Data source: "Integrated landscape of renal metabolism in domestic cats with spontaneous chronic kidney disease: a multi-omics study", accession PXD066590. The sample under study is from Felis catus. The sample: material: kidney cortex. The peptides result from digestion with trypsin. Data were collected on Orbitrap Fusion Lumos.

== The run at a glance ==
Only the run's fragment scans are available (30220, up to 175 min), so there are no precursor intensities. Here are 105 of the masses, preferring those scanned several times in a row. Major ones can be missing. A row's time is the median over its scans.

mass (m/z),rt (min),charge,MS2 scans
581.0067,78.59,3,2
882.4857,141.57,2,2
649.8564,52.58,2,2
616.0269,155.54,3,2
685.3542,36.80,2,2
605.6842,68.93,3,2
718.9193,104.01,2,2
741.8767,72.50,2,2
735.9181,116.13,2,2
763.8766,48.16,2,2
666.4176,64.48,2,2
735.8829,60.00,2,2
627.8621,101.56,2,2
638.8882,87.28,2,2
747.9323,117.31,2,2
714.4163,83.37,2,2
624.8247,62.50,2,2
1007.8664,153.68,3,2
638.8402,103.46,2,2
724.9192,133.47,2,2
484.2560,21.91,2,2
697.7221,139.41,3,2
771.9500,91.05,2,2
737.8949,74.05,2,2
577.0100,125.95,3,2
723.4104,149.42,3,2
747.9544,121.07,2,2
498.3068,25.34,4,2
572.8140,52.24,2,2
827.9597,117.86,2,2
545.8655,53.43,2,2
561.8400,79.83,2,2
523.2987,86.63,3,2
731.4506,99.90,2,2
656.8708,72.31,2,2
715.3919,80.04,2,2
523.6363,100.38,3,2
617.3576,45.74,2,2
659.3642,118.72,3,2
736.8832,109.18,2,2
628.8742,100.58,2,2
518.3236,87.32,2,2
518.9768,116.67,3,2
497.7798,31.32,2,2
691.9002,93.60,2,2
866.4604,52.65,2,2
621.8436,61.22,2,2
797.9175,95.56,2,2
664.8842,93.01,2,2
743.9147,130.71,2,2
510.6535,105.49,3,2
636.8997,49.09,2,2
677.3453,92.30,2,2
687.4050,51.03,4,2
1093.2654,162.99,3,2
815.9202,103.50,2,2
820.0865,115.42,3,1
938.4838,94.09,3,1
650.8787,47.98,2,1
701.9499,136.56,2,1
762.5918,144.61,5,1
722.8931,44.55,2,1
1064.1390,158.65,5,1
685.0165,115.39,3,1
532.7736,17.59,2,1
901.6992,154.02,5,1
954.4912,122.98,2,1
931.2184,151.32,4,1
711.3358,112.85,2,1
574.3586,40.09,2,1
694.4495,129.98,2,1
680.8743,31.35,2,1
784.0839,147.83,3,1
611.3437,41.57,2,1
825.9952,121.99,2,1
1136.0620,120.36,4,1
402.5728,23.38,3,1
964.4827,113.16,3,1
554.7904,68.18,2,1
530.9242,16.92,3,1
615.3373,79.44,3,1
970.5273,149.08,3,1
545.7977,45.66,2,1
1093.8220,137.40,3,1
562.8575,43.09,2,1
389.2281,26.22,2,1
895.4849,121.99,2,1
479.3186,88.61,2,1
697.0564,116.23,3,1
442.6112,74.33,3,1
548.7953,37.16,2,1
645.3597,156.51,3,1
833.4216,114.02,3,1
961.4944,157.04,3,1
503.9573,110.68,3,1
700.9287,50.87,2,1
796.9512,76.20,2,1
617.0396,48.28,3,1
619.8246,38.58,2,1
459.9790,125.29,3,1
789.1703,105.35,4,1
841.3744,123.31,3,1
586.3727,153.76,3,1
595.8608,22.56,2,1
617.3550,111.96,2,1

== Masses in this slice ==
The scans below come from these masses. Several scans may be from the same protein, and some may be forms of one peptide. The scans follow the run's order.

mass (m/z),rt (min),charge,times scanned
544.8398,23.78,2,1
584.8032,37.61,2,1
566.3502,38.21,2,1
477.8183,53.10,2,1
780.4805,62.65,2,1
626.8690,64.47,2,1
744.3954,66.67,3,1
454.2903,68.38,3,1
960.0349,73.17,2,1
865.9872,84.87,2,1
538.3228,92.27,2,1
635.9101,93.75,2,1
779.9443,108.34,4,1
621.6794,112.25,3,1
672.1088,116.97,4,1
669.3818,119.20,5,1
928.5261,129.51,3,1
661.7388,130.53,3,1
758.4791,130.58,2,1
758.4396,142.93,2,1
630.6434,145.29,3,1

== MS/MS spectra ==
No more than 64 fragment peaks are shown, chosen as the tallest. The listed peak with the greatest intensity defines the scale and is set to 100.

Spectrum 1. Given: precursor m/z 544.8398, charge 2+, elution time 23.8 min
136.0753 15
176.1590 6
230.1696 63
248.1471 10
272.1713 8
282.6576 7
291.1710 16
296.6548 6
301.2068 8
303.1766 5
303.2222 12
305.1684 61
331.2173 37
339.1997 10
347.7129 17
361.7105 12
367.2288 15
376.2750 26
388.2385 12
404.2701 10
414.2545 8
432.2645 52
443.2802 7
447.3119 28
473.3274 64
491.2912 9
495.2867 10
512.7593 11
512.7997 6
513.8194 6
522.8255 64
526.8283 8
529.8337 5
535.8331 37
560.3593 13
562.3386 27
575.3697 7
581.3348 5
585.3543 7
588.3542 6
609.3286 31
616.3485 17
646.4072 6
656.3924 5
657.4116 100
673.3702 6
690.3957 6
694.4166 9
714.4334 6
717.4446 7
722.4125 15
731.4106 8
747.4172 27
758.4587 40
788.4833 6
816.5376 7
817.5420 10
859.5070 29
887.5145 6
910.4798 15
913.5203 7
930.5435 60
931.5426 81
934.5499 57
Ion assignments:
- y4, 432.2645
- y5 +R, 588.3542
- y7 +SL, 788.4833
- b1 +(tmt)-A, 301.2068
- b2 +S, 388.2385
- b4 +LR, 657.4116
- b5 +G, 714.4334
- a3, 473.3274
- prec-H2O^2, 535.8331
- tag ion, 230.1696
Assignment: (tmt)-ASLRGSLR
P(correct): 30%
Alternatives: another sequence or form 70%
Source protein: SH3 domain-containing protein (SH3TC1, A0ABI7ZJK5), if the peptide is right

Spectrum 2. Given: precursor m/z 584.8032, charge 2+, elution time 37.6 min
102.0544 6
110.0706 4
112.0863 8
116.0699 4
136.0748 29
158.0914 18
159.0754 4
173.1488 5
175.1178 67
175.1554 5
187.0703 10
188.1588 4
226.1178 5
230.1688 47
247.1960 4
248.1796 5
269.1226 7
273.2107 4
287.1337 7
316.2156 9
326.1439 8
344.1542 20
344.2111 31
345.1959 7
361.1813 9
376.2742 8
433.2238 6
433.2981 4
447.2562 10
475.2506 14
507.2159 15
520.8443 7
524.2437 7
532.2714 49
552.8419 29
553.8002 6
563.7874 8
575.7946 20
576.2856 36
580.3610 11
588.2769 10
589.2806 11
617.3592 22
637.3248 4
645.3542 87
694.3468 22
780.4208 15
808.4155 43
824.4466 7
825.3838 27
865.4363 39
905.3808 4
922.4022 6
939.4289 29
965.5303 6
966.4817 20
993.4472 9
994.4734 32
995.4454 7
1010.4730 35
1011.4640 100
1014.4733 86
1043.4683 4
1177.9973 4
Ion assignments:
- y1 +R, 175.1178
- y3 +GE, 361.1813
- y4 +Y, 524.2437
- y5 +L, 637.3248
- y6 +G, 694.3468
- y7 +M, 825.3838
- b1 +(tmt)-N, 344.2111
- b2 +M, 475.2506
- b3 +G, 532.2714
- b4 +L, 645.3542
- b5 +Y, 808.4155
- b6 +G, 865.4363
- b7 +E, 994.4734
- y1-NH3, 158.0914
- y2-NH3, 287.1337
- y3-NH3, 344.1542
- y4-NH3, 507.2159
- a1, 316.2156
- a2, 447.2562
- a4, 617.3592
- a5, 780.4208
- a7, 966.4817
- prec-H2O^2, 575.7946
- prec-NH3^2, 576.2856
- int GE-CO, 159.0754
- int GE, 187.0703
- E immonium, 102.0544
- R-NH3 immonium, 112.0863
- Y immonium, 136.0748
- tag ion, 230.1688
Assignment: (tmt)-NMGLYGER
P(correct): 99%
Source protein: Aspartate aminotransferase (GOT2, A0ABI7W0V2)

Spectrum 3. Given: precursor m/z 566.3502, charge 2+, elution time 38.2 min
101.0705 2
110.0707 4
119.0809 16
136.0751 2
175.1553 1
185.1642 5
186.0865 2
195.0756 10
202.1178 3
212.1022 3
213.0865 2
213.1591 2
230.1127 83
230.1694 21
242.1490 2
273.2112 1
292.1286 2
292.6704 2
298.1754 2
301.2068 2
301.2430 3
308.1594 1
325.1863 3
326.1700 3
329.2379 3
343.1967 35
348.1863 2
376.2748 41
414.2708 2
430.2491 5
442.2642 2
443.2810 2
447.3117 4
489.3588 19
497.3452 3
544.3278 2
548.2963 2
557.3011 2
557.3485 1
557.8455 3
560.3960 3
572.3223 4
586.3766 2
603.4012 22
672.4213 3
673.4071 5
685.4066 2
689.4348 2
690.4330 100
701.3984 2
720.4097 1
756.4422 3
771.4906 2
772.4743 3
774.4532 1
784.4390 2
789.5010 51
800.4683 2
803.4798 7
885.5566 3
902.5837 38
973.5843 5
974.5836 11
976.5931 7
Ion assignments:
- y1 +K(tmt), 376.2748
- y2 +L, 489.3588
- y3 +N, 603.4012
- y4 +S, 690.4330
- y5 +V, 789.5010
- y6 +L, 902.5837
- b2 +TQ, 230.1127
- b3 +L, 343.1967
- b4 +V, 442.2642
- y3-NH3, 586.3766
- y4-H2O, 672.4213
- y4-NH3, 673.4071
- y5-H2O, 771.4906
- y5-NH3, 772.4743
- y6-NH3, 885.5566
- y6-NH3^2, 443.2810
- b2-H2O, 212.1022
- b2-NH3, 213.0865
- b3-H2O, 325.1863
- b3-NH3, 326.1700
- a2, 202.1178
- a4, 414.2708
- prec-H2O^2, 557.3485
- int LV-CO, 185.1642
- int LV, 213.1591
- int QL, 242.1490
- Q immonium, 101.0705
- tag ion, 230.1694
Assignment: TQLVSNLK(tmt)
P(correct): 99%
Source protein: Aspartate aminotransferase (GOT2, A0ABI7W0V2)

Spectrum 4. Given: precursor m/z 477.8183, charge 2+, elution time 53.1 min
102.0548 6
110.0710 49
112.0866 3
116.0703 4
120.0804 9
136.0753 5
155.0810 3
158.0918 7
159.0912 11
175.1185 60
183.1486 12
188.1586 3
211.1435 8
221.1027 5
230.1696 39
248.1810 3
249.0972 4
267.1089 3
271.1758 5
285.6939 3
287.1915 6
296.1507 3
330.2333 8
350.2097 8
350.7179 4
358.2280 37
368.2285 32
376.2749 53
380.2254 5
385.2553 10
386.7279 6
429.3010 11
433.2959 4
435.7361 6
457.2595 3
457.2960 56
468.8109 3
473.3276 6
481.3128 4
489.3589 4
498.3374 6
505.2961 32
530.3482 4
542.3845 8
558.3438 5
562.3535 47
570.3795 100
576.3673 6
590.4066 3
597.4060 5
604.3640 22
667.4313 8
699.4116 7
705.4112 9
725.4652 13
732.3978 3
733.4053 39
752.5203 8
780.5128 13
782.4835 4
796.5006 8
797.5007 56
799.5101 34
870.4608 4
Ion assignments:
- y1 +R, 175.1185
- y3 +PI, 385.2553
- y4 +L, 498.3374
- y5 +V, 597.4060
- b1 +(tmt)-G, 287.1915
- b2 +A, 358.2280
- b3 +V, 457.2960
- b4 +L, 570.3795
- b5 +P, 667.4313
- b6 +I, 780.5128
- y1-NH3, 158.0918
- y2-NH3, 271.1758
- y3-NH3, 368.2285
- y4-NH3, 481.3128
- a2, 330.2333
- a3, 429.3010
- a4, 542.3845
- a6, 752.5203
- prec-H2O^2, 468.8109
- R-NH3 immonium, 112.0866
- tag ion, 230.1696
Assignment: (tmt)-GAVLPIR
P(correct): 85%
Alternatives: another sequence or form 15%
Source protein: S-adenosylmethionine synthase (MAT2A, A0ABI7W138)

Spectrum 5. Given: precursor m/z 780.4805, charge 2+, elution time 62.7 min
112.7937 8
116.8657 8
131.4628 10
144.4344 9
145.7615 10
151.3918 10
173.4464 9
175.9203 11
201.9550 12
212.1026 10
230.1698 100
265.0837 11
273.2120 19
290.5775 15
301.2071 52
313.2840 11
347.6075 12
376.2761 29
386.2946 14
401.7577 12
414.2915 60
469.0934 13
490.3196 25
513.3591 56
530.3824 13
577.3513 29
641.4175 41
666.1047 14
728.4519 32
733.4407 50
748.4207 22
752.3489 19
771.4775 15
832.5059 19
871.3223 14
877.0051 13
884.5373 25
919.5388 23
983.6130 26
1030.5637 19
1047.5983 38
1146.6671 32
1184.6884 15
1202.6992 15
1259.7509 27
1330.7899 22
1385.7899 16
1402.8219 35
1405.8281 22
Ion assignments:
- y1 +K(tmt), 376.2761
- y3 +GG, 490.3196
- y4 +S, 577.3513
- y6 +GV, 733.4407
- y7 +V, 832.5059
- y8 +S, 919.5388
- y9 +Q, 1047.5983
- y10 +V, 1146.6671
- y11 +I, 1259.7509
- b1 +(tmt)-A, 301.2071
- b2 +I, 414.2915
- b3 +V, 513.3591
- b4 +Q, 641.4175
- b5 +S, 728.4519
- b7 +VG, 884.5373
- b8 +V, 983.6130
- b11 +SGG, 1184.6884
- y9-NH3, 1030.5637
- a1, 273.2120
- a2, 386.2946
- prec-H2O^2, 771.4775
- tag ion, 230.1698
Assignment: (tmt)-AIVQSVGVSGGK(tmt)
P(correct): 99%
Source protein: Apoptosis inducing factor mitochondria associated 1 (AIFM1, A0ABI7W2A8)

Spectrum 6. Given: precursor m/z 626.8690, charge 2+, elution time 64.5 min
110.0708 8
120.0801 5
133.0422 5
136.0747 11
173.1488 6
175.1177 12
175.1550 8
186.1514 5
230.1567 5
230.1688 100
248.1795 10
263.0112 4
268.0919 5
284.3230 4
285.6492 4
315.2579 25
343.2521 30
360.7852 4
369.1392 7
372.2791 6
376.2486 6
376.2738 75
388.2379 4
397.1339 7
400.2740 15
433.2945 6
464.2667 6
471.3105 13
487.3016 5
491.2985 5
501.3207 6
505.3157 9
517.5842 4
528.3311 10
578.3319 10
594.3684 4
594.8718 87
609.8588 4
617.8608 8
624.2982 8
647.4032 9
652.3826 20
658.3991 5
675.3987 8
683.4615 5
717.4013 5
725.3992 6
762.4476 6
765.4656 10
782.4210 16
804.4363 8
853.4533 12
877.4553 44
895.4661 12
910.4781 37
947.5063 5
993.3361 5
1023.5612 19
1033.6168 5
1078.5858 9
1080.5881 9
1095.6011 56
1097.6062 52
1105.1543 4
Ion assignments:
- y1 +K(tmt), 376.2738
- y2 +D, 491.2985
- y3 +S, 578.3319
- y4 +F, 725.3992
- y5 +G, 782.4210
- y6 +A, 853.4533
- y7 +G, 910.4781
- b1 +(tmt)-L, 343.2521
- b2 +G, 400.2740
- b3 +A, 471.3105
- b4 +G, 528.3311
- b5 +F, 675.3987
- b7 +SD, 877.4553
- a1, 315.2579
- a2, 372.2791
- a5, 647.4032
- prec-H2O^2, 617.8608
- F immonium, 120.0801
- tag ion, 230.1688
Assignment: (tmt)-LGAGFSDK(tmt)
P(correct): 99%
Source protein: Trifunctional enzyme subunit beta, mitochondrial (HADHB, A0ABI7XL76)

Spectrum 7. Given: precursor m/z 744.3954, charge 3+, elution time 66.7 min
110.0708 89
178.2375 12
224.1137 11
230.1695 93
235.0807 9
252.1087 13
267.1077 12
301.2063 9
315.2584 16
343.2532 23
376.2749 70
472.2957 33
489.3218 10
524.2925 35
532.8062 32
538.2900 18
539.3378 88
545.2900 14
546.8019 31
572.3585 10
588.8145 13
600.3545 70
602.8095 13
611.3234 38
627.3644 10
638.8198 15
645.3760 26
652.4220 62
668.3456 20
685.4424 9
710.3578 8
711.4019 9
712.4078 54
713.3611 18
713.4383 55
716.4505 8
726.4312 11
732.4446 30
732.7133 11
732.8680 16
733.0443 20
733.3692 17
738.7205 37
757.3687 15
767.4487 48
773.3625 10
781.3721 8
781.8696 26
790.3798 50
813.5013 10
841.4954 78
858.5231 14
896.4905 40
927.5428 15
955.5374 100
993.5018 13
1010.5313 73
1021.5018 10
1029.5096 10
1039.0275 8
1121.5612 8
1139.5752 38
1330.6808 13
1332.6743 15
Ion assignments:
- y1 +K(tmt), 376.2749
- y2 +Y, 539.3378
- y3 +I, 652.4220
- y4 +D, 767.4487
- y5 +E, 896.4905
- y6 +N, 1010.5313
- y7 +E, 1139.5752
- y8^2 +H, 638.8198
- b1 +(tmt)-I, 343.2532
- b2 +E, 472.2957
- b3 +Q, 600.3545
- b4 +L, 713.4383
- b5 +Q, 841.4954
- b6 +N, 955.5374
- b7^2 +H, 546.8019
- b8^2 +E, 611.3234
- b9^2 +N, 668.3456
- b10^2 +E, 732.8680
- b11^2 +D, 790.3798
- y6-NH3, 993.5018
- y7-H2O, 1121.5612
- b7-NH3^2, 538.2900
- b8-NH3^2, 602.8095
- b11-H2O^2, 781.3721
- b11-NH3^2, 781.8696
- a1, 315.2584
- a3, 572.3585
- a4, 685.4424
- a5, 813.5013
- a6, 927.5428
- prec-NH3^3, 738.7205
- int NH-CO, 224.1137
- int NH, 252.1087
- int HE, 267.1077
- H immonium, 110.0708
- tag ion, 230.1695
- b10^2 iso1, 733.3692
Assignment: (tmt)-IEQLQNHENEDIYK(tmt)
P(correct): 99%
Source protein: Importin subunit alpha (KPNA4, A0ABI7WUW3)

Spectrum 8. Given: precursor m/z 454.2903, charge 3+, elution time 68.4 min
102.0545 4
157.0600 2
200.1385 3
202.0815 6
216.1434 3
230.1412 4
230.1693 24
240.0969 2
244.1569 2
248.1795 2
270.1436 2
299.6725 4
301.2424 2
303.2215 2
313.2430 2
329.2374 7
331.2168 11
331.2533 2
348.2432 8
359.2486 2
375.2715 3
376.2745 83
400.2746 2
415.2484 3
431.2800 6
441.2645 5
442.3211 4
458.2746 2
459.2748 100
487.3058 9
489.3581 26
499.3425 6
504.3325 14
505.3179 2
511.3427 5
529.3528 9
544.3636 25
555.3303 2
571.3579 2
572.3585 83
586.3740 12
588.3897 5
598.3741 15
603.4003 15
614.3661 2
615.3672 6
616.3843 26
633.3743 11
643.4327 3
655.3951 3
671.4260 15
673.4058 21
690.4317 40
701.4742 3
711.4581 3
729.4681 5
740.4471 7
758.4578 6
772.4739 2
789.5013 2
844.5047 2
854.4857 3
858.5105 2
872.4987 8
Relative to scan 3, this peptide measures about 229.16 Da heavier. The peaks in common include that scan's y1, y2, y3, y4 and y5. Shifted by that mass: scan 3's b2 to 459.2748, b3 to 572.3585, b4 to 671.4260.
Ion assignments:
- y1 +K(tmt), 376.2745
- y2 +L, 489.3581
- y3 +N, 603.4003
- y4 +S, 690.4317
- y5 +V, 789.5013
- b1 +(tmt)-T, 331.2168
- b2 +Q, 459.2748
- b3 +L, 572.3585
- b4 +V, 671.4260
- b5 +S, 758.4578
- b6 +N, 872.4987
- y1-NH3, 359.2486
- y3-NH3, 586.3740
- y4-NH3, 673.4058
- y5-NH3, 772.4739
- b2-H2O, 441.2645
- b3-NH3, 555.3303
- b5-H2O, 740.4471
- b6-H2O, 854.4857
- a1, 303.2215
- a2, 431.2800
- a3, 544.3636
- a4, 643.4327
- a6, 844.5047
- int SN, 202.0815
- tag ion, 230.1693
Assignment: (tmt)-TQLVSNLK(tmt)
P(correct): 99%
Source protein: Aspartate aminotransferase (GOT2, A0ABI7W0V2)
Likely interfering peptide: (tmt)-VISSIEQK(tmt) [z=3] - b2 442.3211, y2 504.3325, b3 529.3528, b4 616.3843, y3 633.3743, b5 729.4681, b6 858.5105

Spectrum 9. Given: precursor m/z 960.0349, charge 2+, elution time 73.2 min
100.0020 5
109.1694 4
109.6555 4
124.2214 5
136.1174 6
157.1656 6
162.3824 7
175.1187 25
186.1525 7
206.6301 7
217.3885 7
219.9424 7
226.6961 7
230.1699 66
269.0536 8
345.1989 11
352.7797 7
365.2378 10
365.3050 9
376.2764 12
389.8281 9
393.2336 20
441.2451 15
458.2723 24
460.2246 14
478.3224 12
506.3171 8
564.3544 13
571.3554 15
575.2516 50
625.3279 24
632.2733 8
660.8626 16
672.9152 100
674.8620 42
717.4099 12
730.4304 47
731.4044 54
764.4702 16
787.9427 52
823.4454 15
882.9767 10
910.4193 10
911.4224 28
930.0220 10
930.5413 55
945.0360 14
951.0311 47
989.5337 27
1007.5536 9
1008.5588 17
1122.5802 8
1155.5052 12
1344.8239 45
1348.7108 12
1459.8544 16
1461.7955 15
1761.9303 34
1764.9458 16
Ion assignments:
- y1 +R, 175.1187
- y4 +PSV, 458.2723
- y5 +L, 571.3554
- y8 +PYV, 930.5413
- y10 +GK(tmt), 1344.8239
- y10^2, 672.9152
- y11 +N(deam), 1459.8544
- y11^2, 730.4304
- y12^2 +D, 787.9427
- b1 +(tmt)-D, 345.1989
- b2 +D, 460.2246
- b3 +N(deam), 575.2516
- b4 +G, 632.2733
- b5 +K(tmt), 989.5337
- b7^2 +PY, 625.3279
- b8 +V, 1348.7108
- b8^2, 674.8620
- b9 +L, 1461.7955
- b9^2, 731.4044
- b11^2 +PS, 823.4454
- y4-NH3, 441.2451
- prec-H2O^2, 951.0311
- tag ion, 230.1699
Assignment: (tmt)-DDN(deam)GK(tmt)PYVLPSVR
P(correct): 99%
Source protein: Aspartate aminotransferase (GOT2, A0ABI7W0V2)

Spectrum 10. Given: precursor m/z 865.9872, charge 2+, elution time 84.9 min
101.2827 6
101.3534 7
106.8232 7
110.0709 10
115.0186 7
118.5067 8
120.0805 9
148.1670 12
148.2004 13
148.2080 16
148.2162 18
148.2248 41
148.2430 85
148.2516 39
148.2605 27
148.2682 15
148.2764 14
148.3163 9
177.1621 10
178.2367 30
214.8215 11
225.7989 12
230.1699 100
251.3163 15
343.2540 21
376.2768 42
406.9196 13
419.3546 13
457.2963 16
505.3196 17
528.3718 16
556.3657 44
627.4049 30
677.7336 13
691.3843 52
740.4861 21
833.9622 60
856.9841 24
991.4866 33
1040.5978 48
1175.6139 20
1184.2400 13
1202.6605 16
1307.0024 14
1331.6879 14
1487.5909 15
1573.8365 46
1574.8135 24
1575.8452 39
Ion assignments:
- y1 +K(tmt), 376.2768
- y2 +E, 505.3196
- y4 +GE, 691.3843
- y7 +GQD, 991.4866
- y9 +AL, 1175.6139
- b3 +(tmt)-GLG, 457.2963
- b4 +V, 556.3657
- b5 +A, 627.4049
- b6 +L, 740.4861
- b9 +GQD, 1040.5978
- a4, 528.3718
- prec-H2O^2, 856.9841
- tag ion, 230.1699
Assignment: (tmt)-GLGVALGQDGEEK(tmt)
P(correct): 99%
Source protein: EF-hand domain-containing protein (SLC25A24, A0ABI7Y9C3)

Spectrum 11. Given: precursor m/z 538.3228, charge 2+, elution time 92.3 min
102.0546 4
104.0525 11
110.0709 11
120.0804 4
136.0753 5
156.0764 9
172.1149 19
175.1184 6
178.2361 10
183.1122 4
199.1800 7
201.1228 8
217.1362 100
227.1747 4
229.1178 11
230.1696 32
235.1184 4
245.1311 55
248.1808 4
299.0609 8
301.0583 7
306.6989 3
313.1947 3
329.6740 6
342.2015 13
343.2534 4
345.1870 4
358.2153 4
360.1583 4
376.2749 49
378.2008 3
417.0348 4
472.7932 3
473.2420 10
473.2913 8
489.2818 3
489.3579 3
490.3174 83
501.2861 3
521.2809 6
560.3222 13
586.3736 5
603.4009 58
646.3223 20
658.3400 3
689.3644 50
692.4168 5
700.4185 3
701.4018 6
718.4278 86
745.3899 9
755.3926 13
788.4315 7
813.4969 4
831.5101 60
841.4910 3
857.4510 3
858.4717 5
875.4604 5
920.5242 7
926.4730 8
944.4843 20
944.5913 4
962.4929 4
Ion assignments:
- y1 +K(tmt), 376.2749
- y2 +N, 490.3174
- y3 +L, 603.4009
- y4 +D, 718.4278
- y5 +L, 831.5101
- y6 +L, 944.5913
- b2 +ML, 245.1311
- b3 +L, 358.2153
- b4 +D, 473.2420
- y2-NH3, 473.2913
- y3-NH3, 586.3736
- y4-H2O, 700.4185
- y4-NH3, 701.4018
- y5-H2O, 813.4969
- a2, 217.1362
- int LL-CO, 199.1800
- int LD-CO, 201.1228
- int LL, 227.1747
- int LD, 229.1178
- int LLD, 342.2015
- M immonium, 104.0525
- tag ion, 230.1696
Assignment: MLLDLNK(tmt)
P(correct): 99%
Source protein: Trifunctional enzyme subunit beta, mitochondrial (HADHB, A0ABI7XL76)

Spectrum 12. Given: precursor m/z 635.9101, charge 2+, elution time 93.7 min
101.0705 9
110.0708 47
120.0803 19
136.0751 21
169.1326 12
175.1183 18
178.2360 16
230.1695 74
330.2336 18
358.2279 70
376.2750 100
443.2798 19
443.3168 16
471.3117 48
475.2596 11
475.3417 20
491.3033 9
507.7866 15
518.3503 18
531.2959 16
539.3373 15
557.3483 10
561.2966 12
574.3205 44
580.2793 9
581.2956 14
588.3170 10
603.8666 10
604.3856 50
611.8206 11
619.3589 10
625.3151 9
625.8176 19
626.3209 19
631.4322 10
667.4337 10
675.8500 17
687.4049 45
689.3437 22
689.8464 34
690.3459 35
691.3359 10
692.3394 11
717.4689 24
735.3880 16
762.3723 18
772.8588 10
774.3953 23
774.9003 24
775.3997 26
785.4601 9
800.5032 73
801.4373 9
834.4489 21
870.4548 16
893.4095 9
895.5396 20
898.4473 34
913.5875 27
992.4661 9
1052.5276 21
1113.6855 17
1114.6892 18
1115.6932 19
Ion assignments:
- y1 +K(tmt), 376.2750
- y2 +D, 491.3033
- y3 +L, 604.3856
- y5 +PV, 800.5032
- y6 +L, 913.5875
- b1 +(tmt)-Q, 358.2279
- b2 +L, 471.3117
- b4 +PV, 667.4337
- b6 +LD, 895.5396
- a1, 330.2336
- a2, 443.3168
- Q immonium, 101.0705
- tag ion, 230.1695
Assignment: (tmt)-QLPVLDK(tmt)
P(correct): 98%
Source protein: Microtubule associated protein 1 light chain 3 beta (NPVF, A0ABI7WIN3)
Likely interfering peptide: (tmt)-NVMLLPVGSADDGAHSQNEK(tmt) [z=4] - b2 443.2798, b3 574.3205, y3 619.3589, b4 687.4049, y5 834.4489

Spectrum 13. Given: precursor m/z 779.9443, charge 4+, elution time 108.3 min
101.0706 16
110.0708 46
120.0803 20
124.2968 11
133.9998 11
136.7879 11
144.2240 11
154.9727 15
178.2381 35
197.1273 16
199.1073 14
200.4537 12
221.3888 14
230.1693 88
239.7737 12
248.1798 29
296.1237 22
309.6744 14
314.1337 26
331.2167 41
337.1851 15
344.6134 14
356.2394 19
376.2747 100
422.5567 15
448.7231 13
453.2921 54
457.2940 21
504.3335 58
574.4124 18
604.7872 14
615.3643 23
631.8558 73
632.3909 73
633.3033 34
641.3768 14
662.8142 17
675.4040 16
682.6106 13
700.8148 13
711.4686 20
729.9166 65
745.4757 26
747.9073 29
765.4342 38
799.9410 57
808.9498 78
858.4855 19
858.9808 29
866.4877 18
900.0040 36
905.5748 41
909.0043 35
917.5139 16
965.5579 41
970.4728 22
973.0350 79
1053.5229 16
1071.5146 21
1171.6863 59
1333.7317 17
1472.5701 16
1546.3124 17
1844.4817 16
Ion assignments:
- y1 +K(tmt), 376.2747
- y2 +Q, 504.3335
- y3 +Q, 632.3909
- y4 +L, 745.4757
- y8, 1171.6863
- b1 +(tmt)-T, 331.2167
- b10^2, 631.8558
- b12^2 +PV, 729.9166
- b13^2 +A, 765.4342
- b14^2 +S, 808.9498
- b15^2 +V, 858.4855
- b16^2 +T, 909.0043
- b17^2 +Q, 973.0350
- y3-NH3, 615.3643
- y9-H2O^2, 641.3768
- b14-H2O^2, 799.9410
- b16-H2O^2, 900.0040
- int PV, 197.1273
- int PSE-H2O, 296.1237
- int PSE, 314.1337
- int PPAA, 337.1851
- Q immonium, 101.0706
- tag ion, 230.1693
- b15^2 iso1, 858.9808
Assignment: (tmt)-TPPAANRPVEPVASVTQPSELLQQK(tmt) picked at isotope +1
P(correct): 99%
Source protein: SEC24 homolog B, COPII coat complex component (SEC24B, A0ABI7Y130)

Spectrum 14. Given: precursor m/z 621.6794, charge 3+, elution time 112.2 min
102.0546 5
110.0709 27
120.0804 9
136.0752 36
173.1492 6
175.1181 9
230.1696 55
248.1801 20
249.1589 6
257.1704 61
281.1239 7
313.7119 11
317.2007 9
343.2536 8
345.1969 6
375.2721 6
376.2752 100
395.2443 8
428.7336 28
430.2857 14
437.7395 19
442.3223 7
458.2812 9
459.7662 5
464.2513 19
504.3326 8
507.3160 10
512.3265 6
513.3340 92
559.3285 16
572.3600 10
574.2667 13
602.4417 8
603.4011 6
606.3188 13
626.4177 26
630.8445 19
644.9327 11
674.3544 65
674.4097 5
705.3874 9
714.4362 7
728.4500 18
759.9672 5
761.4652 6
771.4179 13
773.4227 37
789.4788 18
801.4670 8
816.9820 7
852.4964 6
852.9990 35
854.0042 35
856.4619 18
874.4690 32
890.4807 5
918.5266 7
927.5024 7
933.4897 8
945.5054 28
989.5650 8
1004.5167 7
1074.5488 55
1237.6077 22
Ion assignments:
- y1 +K(tmt), 376.2752
- y2 +H, 513.3340
- y2^2, 257.1704
- y3 +I, 626.4177
- y3^2, 313.7119
- y4 +Y, 789.4788
- y4^2, 395.2443
- y5 +E, 918.5266
- y5^2, 459.7662
- y6 +A, 989.5650
- b1 +(tmt)-S, 317.2007
- b2 +L, 430.2857
- b3 +E, 559.3285
- b4 +D, 674.3544
- b5 +V, 773.4227
- b6 +T, 874.4690
- b7 +A, 945.5054
- b8 +E, 1074.5488
- b9 +Y, 1237.6077
- b6-H2O, 856.4619
- b7-H2O, 927.5024
- E immonium, 102.0546
- H immonium, 110.0709
- Y immonium, 136.0752
- tag ion, 230.1696
Assignment: (tmt)-SLEDVTAEYIHK(tmt)
P(correct): 99%
Source protein: Retinoic acid induced 14 (RAI14, A0ABI7Y6W0)

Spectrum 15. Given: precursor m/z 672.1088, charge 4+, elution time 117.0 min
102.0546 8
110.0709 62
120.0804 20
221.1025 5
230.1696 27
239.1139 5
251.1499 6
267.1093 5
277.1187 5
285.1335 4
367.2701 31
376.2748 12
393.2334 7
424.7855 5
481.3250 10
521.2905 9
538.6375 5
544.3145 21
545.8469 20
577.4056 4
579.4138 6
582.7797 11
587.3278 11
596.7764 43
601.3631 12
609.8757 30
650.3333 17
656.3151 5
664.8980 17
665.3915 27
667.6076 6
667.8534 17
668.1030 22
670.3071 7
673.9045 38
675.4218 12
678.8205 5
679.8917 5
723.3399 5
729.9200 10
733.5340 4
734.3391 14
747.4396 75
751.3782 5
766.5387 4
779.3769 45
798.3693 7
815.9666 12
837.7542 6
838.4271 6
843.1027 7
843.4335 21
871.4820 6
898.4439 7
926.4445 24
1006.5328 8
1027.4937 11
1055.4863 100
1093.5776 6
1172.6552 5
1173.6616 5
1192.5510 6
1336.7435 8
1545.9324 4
Ion assignments:
- y1 +K(tmt), 376.2748
- y2 +K(tmt), 733.5340
- y2^2, 367.2701
- y3^2 +D, 424.7855
- y4^2 +L, 481.3250
- y5^2 +E, 545.8469
- y6^2 +Q, 609.8757
- y7^2 +Q, 673.9045
- y8^2 +F, 747.4396
- y9^2 +H, 815.9666
- y9^3, 544.3145
- y10^3 +E, 587.3278
- b1 +(tmt)-Y, 393.2334
- b2 +Q, 521.2905
- b3 +E, 650.3333
- b4 +E, 779.3769
- b5 +F, 926.4445
- b6 +E, 1055.4863
- b7 +H, 1192.5510
- b7^2, 596.7764
- b8^2 +F, 670.3071
- b9^2 +Q, 734.3391
- b10^2 +Q, 798.3693
- y6-NH3^2, 601.3631
- y7-H2O^2, 664.8980
- y7-NH3^2, 665.3915
- y10-H2O^2, 871.4820
- a4, 751.3782
- a5, 898.4439
- a6, 1027.4937
- prec-H2O^4, 667.6076
- prec-NH3^4, 667.8534
- int EH-CO, 239.1139
- int EH, 267.1093
- int EF, 277.1187
- int HF, 285.1335
- E immonium, 102.0546
- H immonium, 110.0709
- F immonium, 120.0804
- tag ion, 230.1696
- prec-NH3^4 iso1, 668.1030
Assignment: (tmt)-YQEEFEHFQQELDK(tmt)K(tmt)
P(correct): 99%
Source protein: L-type lectin-like domain-containing protein (LMAN1, A0ABI7XWC2)

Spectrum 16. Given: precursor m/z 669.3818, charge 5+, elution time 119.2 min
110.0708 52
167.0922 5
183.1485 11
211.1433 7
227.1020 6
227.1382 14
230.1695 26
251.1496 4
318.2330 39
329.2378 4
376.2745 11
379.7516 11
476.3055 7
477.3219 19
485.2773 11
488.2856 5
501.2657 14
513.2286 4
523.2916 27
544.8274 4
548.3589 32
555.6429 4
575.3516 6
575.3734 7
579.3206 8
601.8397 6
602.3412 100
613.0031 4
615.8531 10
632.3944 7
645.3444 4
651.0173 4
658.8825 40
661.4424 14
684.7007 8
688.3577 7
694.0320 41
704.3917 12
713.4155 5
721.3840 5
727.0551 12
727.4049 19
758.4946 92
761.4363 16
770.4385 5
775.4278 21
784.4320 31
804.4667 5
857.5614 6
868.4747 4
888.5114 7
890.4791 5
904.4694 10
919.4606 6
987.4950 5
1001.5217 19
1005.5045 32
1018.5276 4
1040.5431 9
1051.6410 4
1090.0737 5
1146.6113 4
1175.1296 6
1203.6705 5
Ion assignments:
- y1 +K(tmt), 376.2745
- y2 +T, 477.3219
- y3 +A, 548.3589
- y4 +L, 661.4424
- y5 +P, 758.4946
- y5^2, 379.7516
- y6 +V, 857.5614
- y8 +GH, 1051.6410
- y10^2 +VI, 632.3944
- y13^2 +TNE, 804.4667
- y15^2 +PA, 888.5114
- b4^2, 488.2856
- b5^2 +I, 544.8274
- b6 +D, 1203.6705
- b6^2, 602.3412
- b7^2 +I, 658.8825
- b8^2 +H, 727.4049
- b8^3, 485.2773
- b9^2 +N, 784.4320
- b9^3, 523.2916
- b10^3 +P, 555.6429
- b11^2 +A, 868.4747
- b11^3, 579.3206
- b12^3 +T, 613.0031
- b13^3 +N, 651.0173
- b14^2 +E, 1040.5431
- b14^3, 694.0320
- b15^2 +V, 1090.0737
- b15^3, 727.0551
- b16^2 +I, 1146.6113
- b17^2 +G, 1175.1296
- b9-H2O^2, 775.4278
- int PL-CO, 183.1485
- int PL, 211.1433
- int IH, 251.1496
- int PATNE, 513.2286
- H immonium, 110.0708
- tag ion, 230.1695
Assignment: (tmt)-SDK(tmt)WIDIHNPATNEVIGHVPLATK(tmt)
P(correct): 99%
Source protein: methylmalonate-semialdehyde dehydrogenase (CoA acylating) (ALDH6A1, A0ABI8AAA9)

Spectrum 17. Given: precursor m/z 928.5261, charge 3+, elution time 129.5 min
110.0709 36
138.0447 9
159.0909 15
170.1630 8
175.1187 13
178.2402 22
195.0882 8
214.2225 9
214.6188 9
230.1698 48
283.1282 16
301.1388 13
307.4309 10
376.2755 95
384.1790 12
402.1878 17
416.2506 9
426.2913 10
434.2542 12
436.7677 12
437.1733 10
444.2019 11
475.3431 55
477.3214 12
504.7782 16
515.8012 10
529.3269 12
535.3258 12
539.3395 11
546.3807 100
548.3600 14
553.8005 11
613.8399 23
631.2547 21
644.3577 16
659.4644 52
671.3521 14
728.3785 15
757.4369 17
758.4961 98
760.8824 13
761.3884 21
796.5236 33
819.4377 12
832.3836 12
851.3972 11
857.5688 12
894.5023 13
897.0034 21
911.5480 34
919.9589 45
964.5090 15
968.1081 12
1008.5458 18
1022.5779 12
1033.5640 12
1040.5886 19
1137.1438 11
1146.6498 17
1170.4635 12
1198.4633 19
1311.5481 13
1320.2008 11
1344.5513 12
Against scan 16, this peptide measures about 559.32 Da lighter. The peaks in common include scan 16's y1, y2, y3, y5 and y6. Moved by the same mass, divided by the ion's charge: scan 16's b6 to 644.3577 (b3 here), b9^2 to 504.7782 (b6^2 here), b14^2 to 760.8824 (b11^2 here).
Ion assignments:
- y1 +K(tmt), 376.2755
- y2 +T, 477.3214
- y3 +A, 548.3600
- y5 +PL, 758.4961
- y6 +V, 857.5688
- b1 +(tmt)-W, 416.2506
- b2 +I, 529.3269
- b3 +D, 644.3577
- b4 +I, 757.4369
- b5 +H, 894.5023
- b6 +N, 1008.5458
- b6^2, 504.7782
- b11^2, 760.8824
- H immonium, 110.0709
- W immonium, 159.0909
- tag ion, 230.1698
- b11^2 iso1, 761.3884
Assignment: (tmt)-WIDIHNPATNEVIGHVPLATK(tmt)
P(correct): 99%
Source protein: methylmalonate-semialdehyde dehydrogenase (CoA acylating) (ALDH6A1, A0ABI8AAA9)

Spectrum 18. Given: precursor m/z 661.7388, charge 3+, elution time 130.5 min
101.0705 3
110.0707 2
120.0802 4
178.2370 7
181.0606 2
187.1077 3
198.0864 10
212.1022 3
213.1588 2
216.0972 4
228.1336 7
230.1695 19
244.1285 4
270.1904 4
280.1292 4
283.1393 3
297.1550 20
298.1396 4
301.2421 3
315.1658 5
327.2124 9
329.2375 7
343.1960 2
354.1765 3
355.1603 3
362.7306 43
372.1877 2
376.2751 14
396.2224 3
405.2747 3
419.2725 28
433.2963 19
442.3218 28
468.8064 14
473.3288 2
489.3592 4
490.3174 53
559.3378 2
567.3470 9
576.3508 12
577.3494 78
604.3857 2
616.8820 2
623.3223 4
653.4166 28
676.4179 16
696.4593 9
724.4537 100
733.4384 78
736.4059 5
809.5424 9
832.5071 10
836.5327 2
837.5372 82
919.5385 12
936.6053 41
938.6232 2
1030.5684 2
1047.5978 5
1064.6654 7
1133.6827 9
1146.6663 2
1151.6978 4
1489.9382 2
Relative to scan 5, the neutral mass is about 423.25 Da heavier. Shared peaks include that scan's y1, y3, y4, y6, y7, y8, y9 and y10. Moved by the same mass: that scan's b1 to 724.4537 (b5 here), b2 to 837.5372 (b6 here), b3 to 936.6053 (b7 here), b4 to 1064.6654 (b8 here), b5 to 1151.6978 (b9 here).
Ion assignments:
- y1 +K(tmt), 376.2751
- y2 +G, 433.2963
- y3 +G, 490.3174
- y4 +S, 577.3494
- y5 +V, 676.4179
- y6 +G, 733.4384
- y7 +V, 832.5071
- y8 +S, 919.5385
- y9 +Q, 1047.5978
- y10 +V, 1146.6663
- b1 +(tmt)-V, 329.2375
- b2 +L, 442.3218
- b4 +PN, 653.4166
- b5 +A, 724.4537
- b6 +I, 837.5372
- b7 +V, 936.6053
- b8 +Q, 1064.6654
- b9 +S, 1151.6978
- y4-H2O, 559.3378
- y9-NH3, 1030.5684
- b9-H2O, 1133.6827
- a1, 301.2421
- a5, 696.4593
- a6, 809.5424
- int SV, 187.1077
- int QS-H2O, 198.0864
- int PN, 212.1022
- int IV, 213.1588
- int QS, 216.0972
- int VQ, 228.1336
- int SVG, 244.1285
- int PNA, 283.1393
- int VQS-H2O, 297.1550
- int VQS, 315.1658
- int SVGV, 343.1960
- int QSVG, 372.1877
- int LPNA, 396.2224
- Q immonium, 101.0705
- tag ion, 230.1695
Assignment: (tmt)-VLPNAIVQSVGVSGGK(tmt)
P(correct): 99%
Source protein: Apoptosis inducing factor mitochondria associated 1 (AIFM1, A0ABI7W2A8)

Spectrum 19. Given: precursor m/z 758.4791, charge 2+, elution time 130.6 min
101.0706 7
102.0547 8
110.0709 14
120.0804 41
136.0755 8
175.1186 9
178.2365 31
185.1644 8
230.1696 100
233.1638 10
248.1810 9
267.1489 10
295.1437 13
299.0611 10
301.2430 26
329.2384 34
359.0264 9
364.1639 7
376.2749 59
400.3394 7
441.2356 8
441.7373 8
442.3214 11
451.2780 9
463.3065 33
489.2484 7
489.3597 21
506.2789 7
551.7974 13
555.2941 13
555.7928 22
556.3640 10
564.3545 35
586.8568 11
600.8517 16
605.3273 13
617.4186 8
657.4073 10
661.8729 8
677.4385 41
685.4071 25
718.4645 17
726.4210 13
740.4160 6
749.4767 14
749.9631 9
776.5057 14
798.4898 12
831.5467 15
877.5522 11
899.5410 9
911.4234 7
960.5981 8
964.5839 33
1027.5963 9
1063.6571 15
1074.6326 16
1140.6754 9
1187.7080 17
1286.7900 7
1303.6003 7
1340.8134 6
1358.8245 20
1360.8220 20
Ion assignments:
- y1 +K(tmt), 376.2749
- y2 +L, 489.3597
- y3 +Q, 617.4186
- y4 +T, 718.4645
- y5 +L, 831.5467
- y6 +E, 960.5981
- y7 +N, 1074.6326
- y8 +L, 1187.7080
- b1 +(tmt)-V, 329.2384
- b2 +L, 442.3214
- b3 +N, 556.3640
- b4 +E, 685.4071
- b5 +L, 798.4898
- b6 +T, 899.5410
- b7 +Q, 1027.5963
- b8 +L, 1140.6754
- a1, 301.2430
- a4, 657.4073
- prec-H2O^2, 749.4767
- prec-NH3^2, 749.9631
- Q immonium, 101.0706
- E immonium, 102.0547
- tag ion, 230.1696
Assignment: (tmt)-VLNELTQLK(tmt)
P(correct): 99%
Source protein: Retinoic acid induced 14 (RAI14, A0ABI7Y6W0)

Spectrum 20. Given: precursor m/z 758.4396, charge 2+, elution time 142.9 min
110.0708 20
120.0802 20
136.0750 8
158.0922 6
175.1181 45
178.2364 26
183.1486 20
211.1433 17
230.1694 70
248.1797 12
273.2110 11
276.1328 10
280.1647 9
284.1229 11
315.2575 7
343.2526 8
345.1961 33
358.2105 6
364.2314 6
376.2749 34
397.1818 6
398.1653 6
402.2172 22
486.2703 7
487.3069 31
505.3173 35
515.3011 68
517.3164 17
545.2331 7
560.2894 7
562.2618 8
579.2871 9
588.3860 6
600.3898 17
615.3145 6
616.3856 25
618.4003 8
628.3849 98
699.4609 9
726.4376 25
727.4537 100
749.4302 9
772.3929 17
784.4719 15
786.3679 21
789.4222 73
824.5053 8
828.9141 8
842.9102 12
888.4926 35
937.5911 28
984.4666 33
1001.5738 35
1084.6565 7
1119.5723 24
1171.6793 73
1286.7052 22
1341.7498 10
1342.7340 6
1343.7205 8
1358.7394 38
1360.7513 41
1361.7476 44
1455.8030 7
Ion assignments:
- y1 +R, 175.1181
- y4 +FQE, 579.2871
- y6 +PI, 789.4222
- y7 +V, 888.4926
- y8 +I, 1001.5738
- y10 +GL, 1171.6793
- b1 +(tmt)-D, 345.1961
- b2 +G, 402.2172
- b3 +L, 515.3011
- b4 +I, 628.3849
- b5 +V, 727.4537
- b6 +P, 824.5053
- b7 +I, 937.5911
- b8 +F, 1084.6565
- b10 +QE, 1341.7498
- y1-NH3, 158.0922
- y4-NH3, 562.2618
- y6-NH3, 772.3929
- a3, 487.3069
- a4, 600.3898
- a5, 699.4609
- prec-H2O^2, 749.4302
- int PI-CO, 183.1486
- int PI, 211.1433
- int FQ, 276.1328
- int PIF, 358.2105
- int PIFQ, 486.2703
- int PIFQE, 615.3145
- F immonium, 120.0802
- tag ion, 230.1694
Assignment: (tmt)-DGLIVPIFQER
P(correct): 99%
Source protein: Alpha-L-fucosidase (FUCA1, A0ABI8ANH3)

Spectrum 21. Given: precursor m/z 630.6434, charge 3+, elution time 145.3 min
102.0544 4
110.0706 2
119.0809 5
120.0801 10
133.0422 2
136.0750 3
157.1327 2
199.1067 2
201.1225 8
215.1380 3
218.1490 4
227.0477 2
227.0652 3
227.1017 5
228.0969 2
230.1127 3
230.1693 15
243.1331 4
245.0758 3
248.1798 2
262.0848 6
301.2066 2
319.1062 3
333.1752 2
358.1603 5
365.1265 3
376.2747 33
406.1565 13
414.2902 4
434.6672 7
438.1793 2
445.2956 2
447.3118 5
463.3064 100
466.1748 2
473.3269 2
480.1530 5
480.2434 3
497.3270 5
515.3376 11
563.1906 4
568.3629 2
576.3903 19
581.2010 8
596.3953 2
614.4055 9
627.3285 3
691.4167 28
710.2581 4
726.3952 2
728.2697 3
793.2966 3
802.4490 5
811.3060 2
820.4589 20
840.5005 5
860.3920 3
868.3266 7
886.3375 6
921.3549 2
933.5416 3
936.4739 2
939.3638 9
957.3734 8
Ion assignments:
- y1 +K(tmt), 376.2747
- y2 +S, 463.3064
- y3 +I, 576.3903
- y4 +D, 691.4167
- y5 +E, 820.4589
- y6 +I, 933.5416
- b2 +TC(cam), 262.0848
- b3 +G, 319.1062
- b4 +F, 466.1748
- b5 +D, 581.2010
- b6 +F, 728.2697
- b8 +TG, 886.3375
- b9 +A, 957.3734
- y2-H2O, 445.2956
- y5-H2O, 802.4490
- b5-H2O, 563.1906
- b6-H2O, 710.2581
- b7-H2O, 811.3060
- b8-H2O, 868.3266
- b9-H2O, 939.3638
- a4, 438.1793
- int IS, 201.1225
- int IE-CO, 215.1380
- int ED-H2O, 227.0652
- int TGA, 230.1127
- int IE, 243.1331
- int ED, 245.0758
- int IED, 358.1603
- int C(cam)GF, 365.1265
- int C(cam)GFD, 480.1530
- E immonium, 102.0544
- F immonium, 120.0801
- C(cam) immonium, 133.0422
- tag ion, 230.1693
Assignment: TC(cam)GFDFTGAIEDISK(tmt)
P(correct): 99%
Source protein: Aspartate aminotransferase (GOT2, A0ABI7W0V2)

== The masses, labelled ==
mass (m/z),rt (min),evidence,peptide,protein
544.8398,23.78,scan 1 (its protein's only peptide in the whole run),(tmt)-ASLRGSLR (only a guess),"SH3TC1, if the peptide is right (rests on one peptide)"
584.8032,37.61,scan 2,(tmt)-NMGLYGER,GOT2
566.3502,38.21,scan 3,TQLVSNLK(tmt),GOT2
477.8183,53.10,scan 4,(tmt)-GAVLPIR,MAT2A
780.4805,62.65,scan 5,(tmt)-AIVQSVGVSGGK(tmt),AIFM1
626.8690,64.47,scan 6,(tmt)-LGAGFSDK(tmt),HADHB
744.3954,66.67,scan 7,(tmt)-IEQLQNHENEDIYK(tmt),KPNA4
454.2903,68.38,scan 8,(tmt)-TQLVSNLK(tmt),GOT2
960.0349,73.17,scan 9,(tmt)-DDN(deam)GK(tmt)PYVLPSVR,GOT2
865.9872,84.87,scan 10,(tmt)-GLGVALGQDGEEK(tmt),SLC25A24
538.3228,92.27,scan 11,MLLDLNK(tmt),HADHB
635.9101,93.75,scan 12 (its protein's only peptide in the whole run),(tmt)-QLPVLDK(tmt),NPVF (rests on one peptide)
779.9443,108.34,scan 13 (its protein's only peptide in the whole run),(tmt)-TPPAANRPVEPVASVTQPSELLQQK(tmt) picked at isotope +1,SEC24B (rests on one peptide)
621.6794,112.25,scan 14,(tmt)-SLEDVTAEYIHK(tmt),RAI14
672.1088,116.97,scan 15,(tmt)-YQEEFEHFQQELDK(tmt)K(tmt),LMAN1
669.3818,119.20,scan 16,(tmt)-SDK(tmt)WIDIHNPATNEVIGHVPLATK(tmt),ALDH6A1
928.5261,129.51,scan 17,(tmt)-WIDIHNPATNEVIGHVPLATK(tmt),ALDH6A1
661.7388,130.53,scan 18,(tmt)-VLPNAIVQSVGVSGGK(tmt),AIFM1
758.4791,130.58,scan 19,(tmt)-VLNELTQLK(tmt),RAI14
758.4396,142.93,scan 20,(tmt)-DGLIVPIFQER,FUCA1
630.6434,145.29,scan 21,TC(cam)GFDFTGAIEDISK(tmt),GOT2

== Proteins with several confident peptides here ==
- Scans 2, 3, 8, 9 and 21: 4 peptides of Aspartate aminotransferase (GOT2, A0ABI7W0V2). These scans cover residues 69-81, 143-157, 237-244 and 313-320 of its 387 residues.
- Scans 5 and 18: 2 peptides of Apoptosis inducing factor mitochondria associated 1 (AIFM1, A0ABI7W2A8). These scans cover residues 380-395 of its 630 residues.
- Scans 6 and 11: 2 peptides of Trifunctional enzyme subunit beta, mitochondrial (HADHB, A0ABI7XL76). These scans cover residues 156-163 and 217-223 of its 509 residues.
- Scans 14 and 19: 2 peptides of Retinoic acid induced 14 (RAI14, A0ABI7Y6W0). These scans cover residues 673-684 and 715-723 of its 986 residues.
- Scans 16 and 17: 2 peptides of methylmalonate-semialdehyde dehydrogenase (CoA acylating) (ALDH6A1, A0ABI8AAA9). These scans cover residues 88-111 of its 570 residues.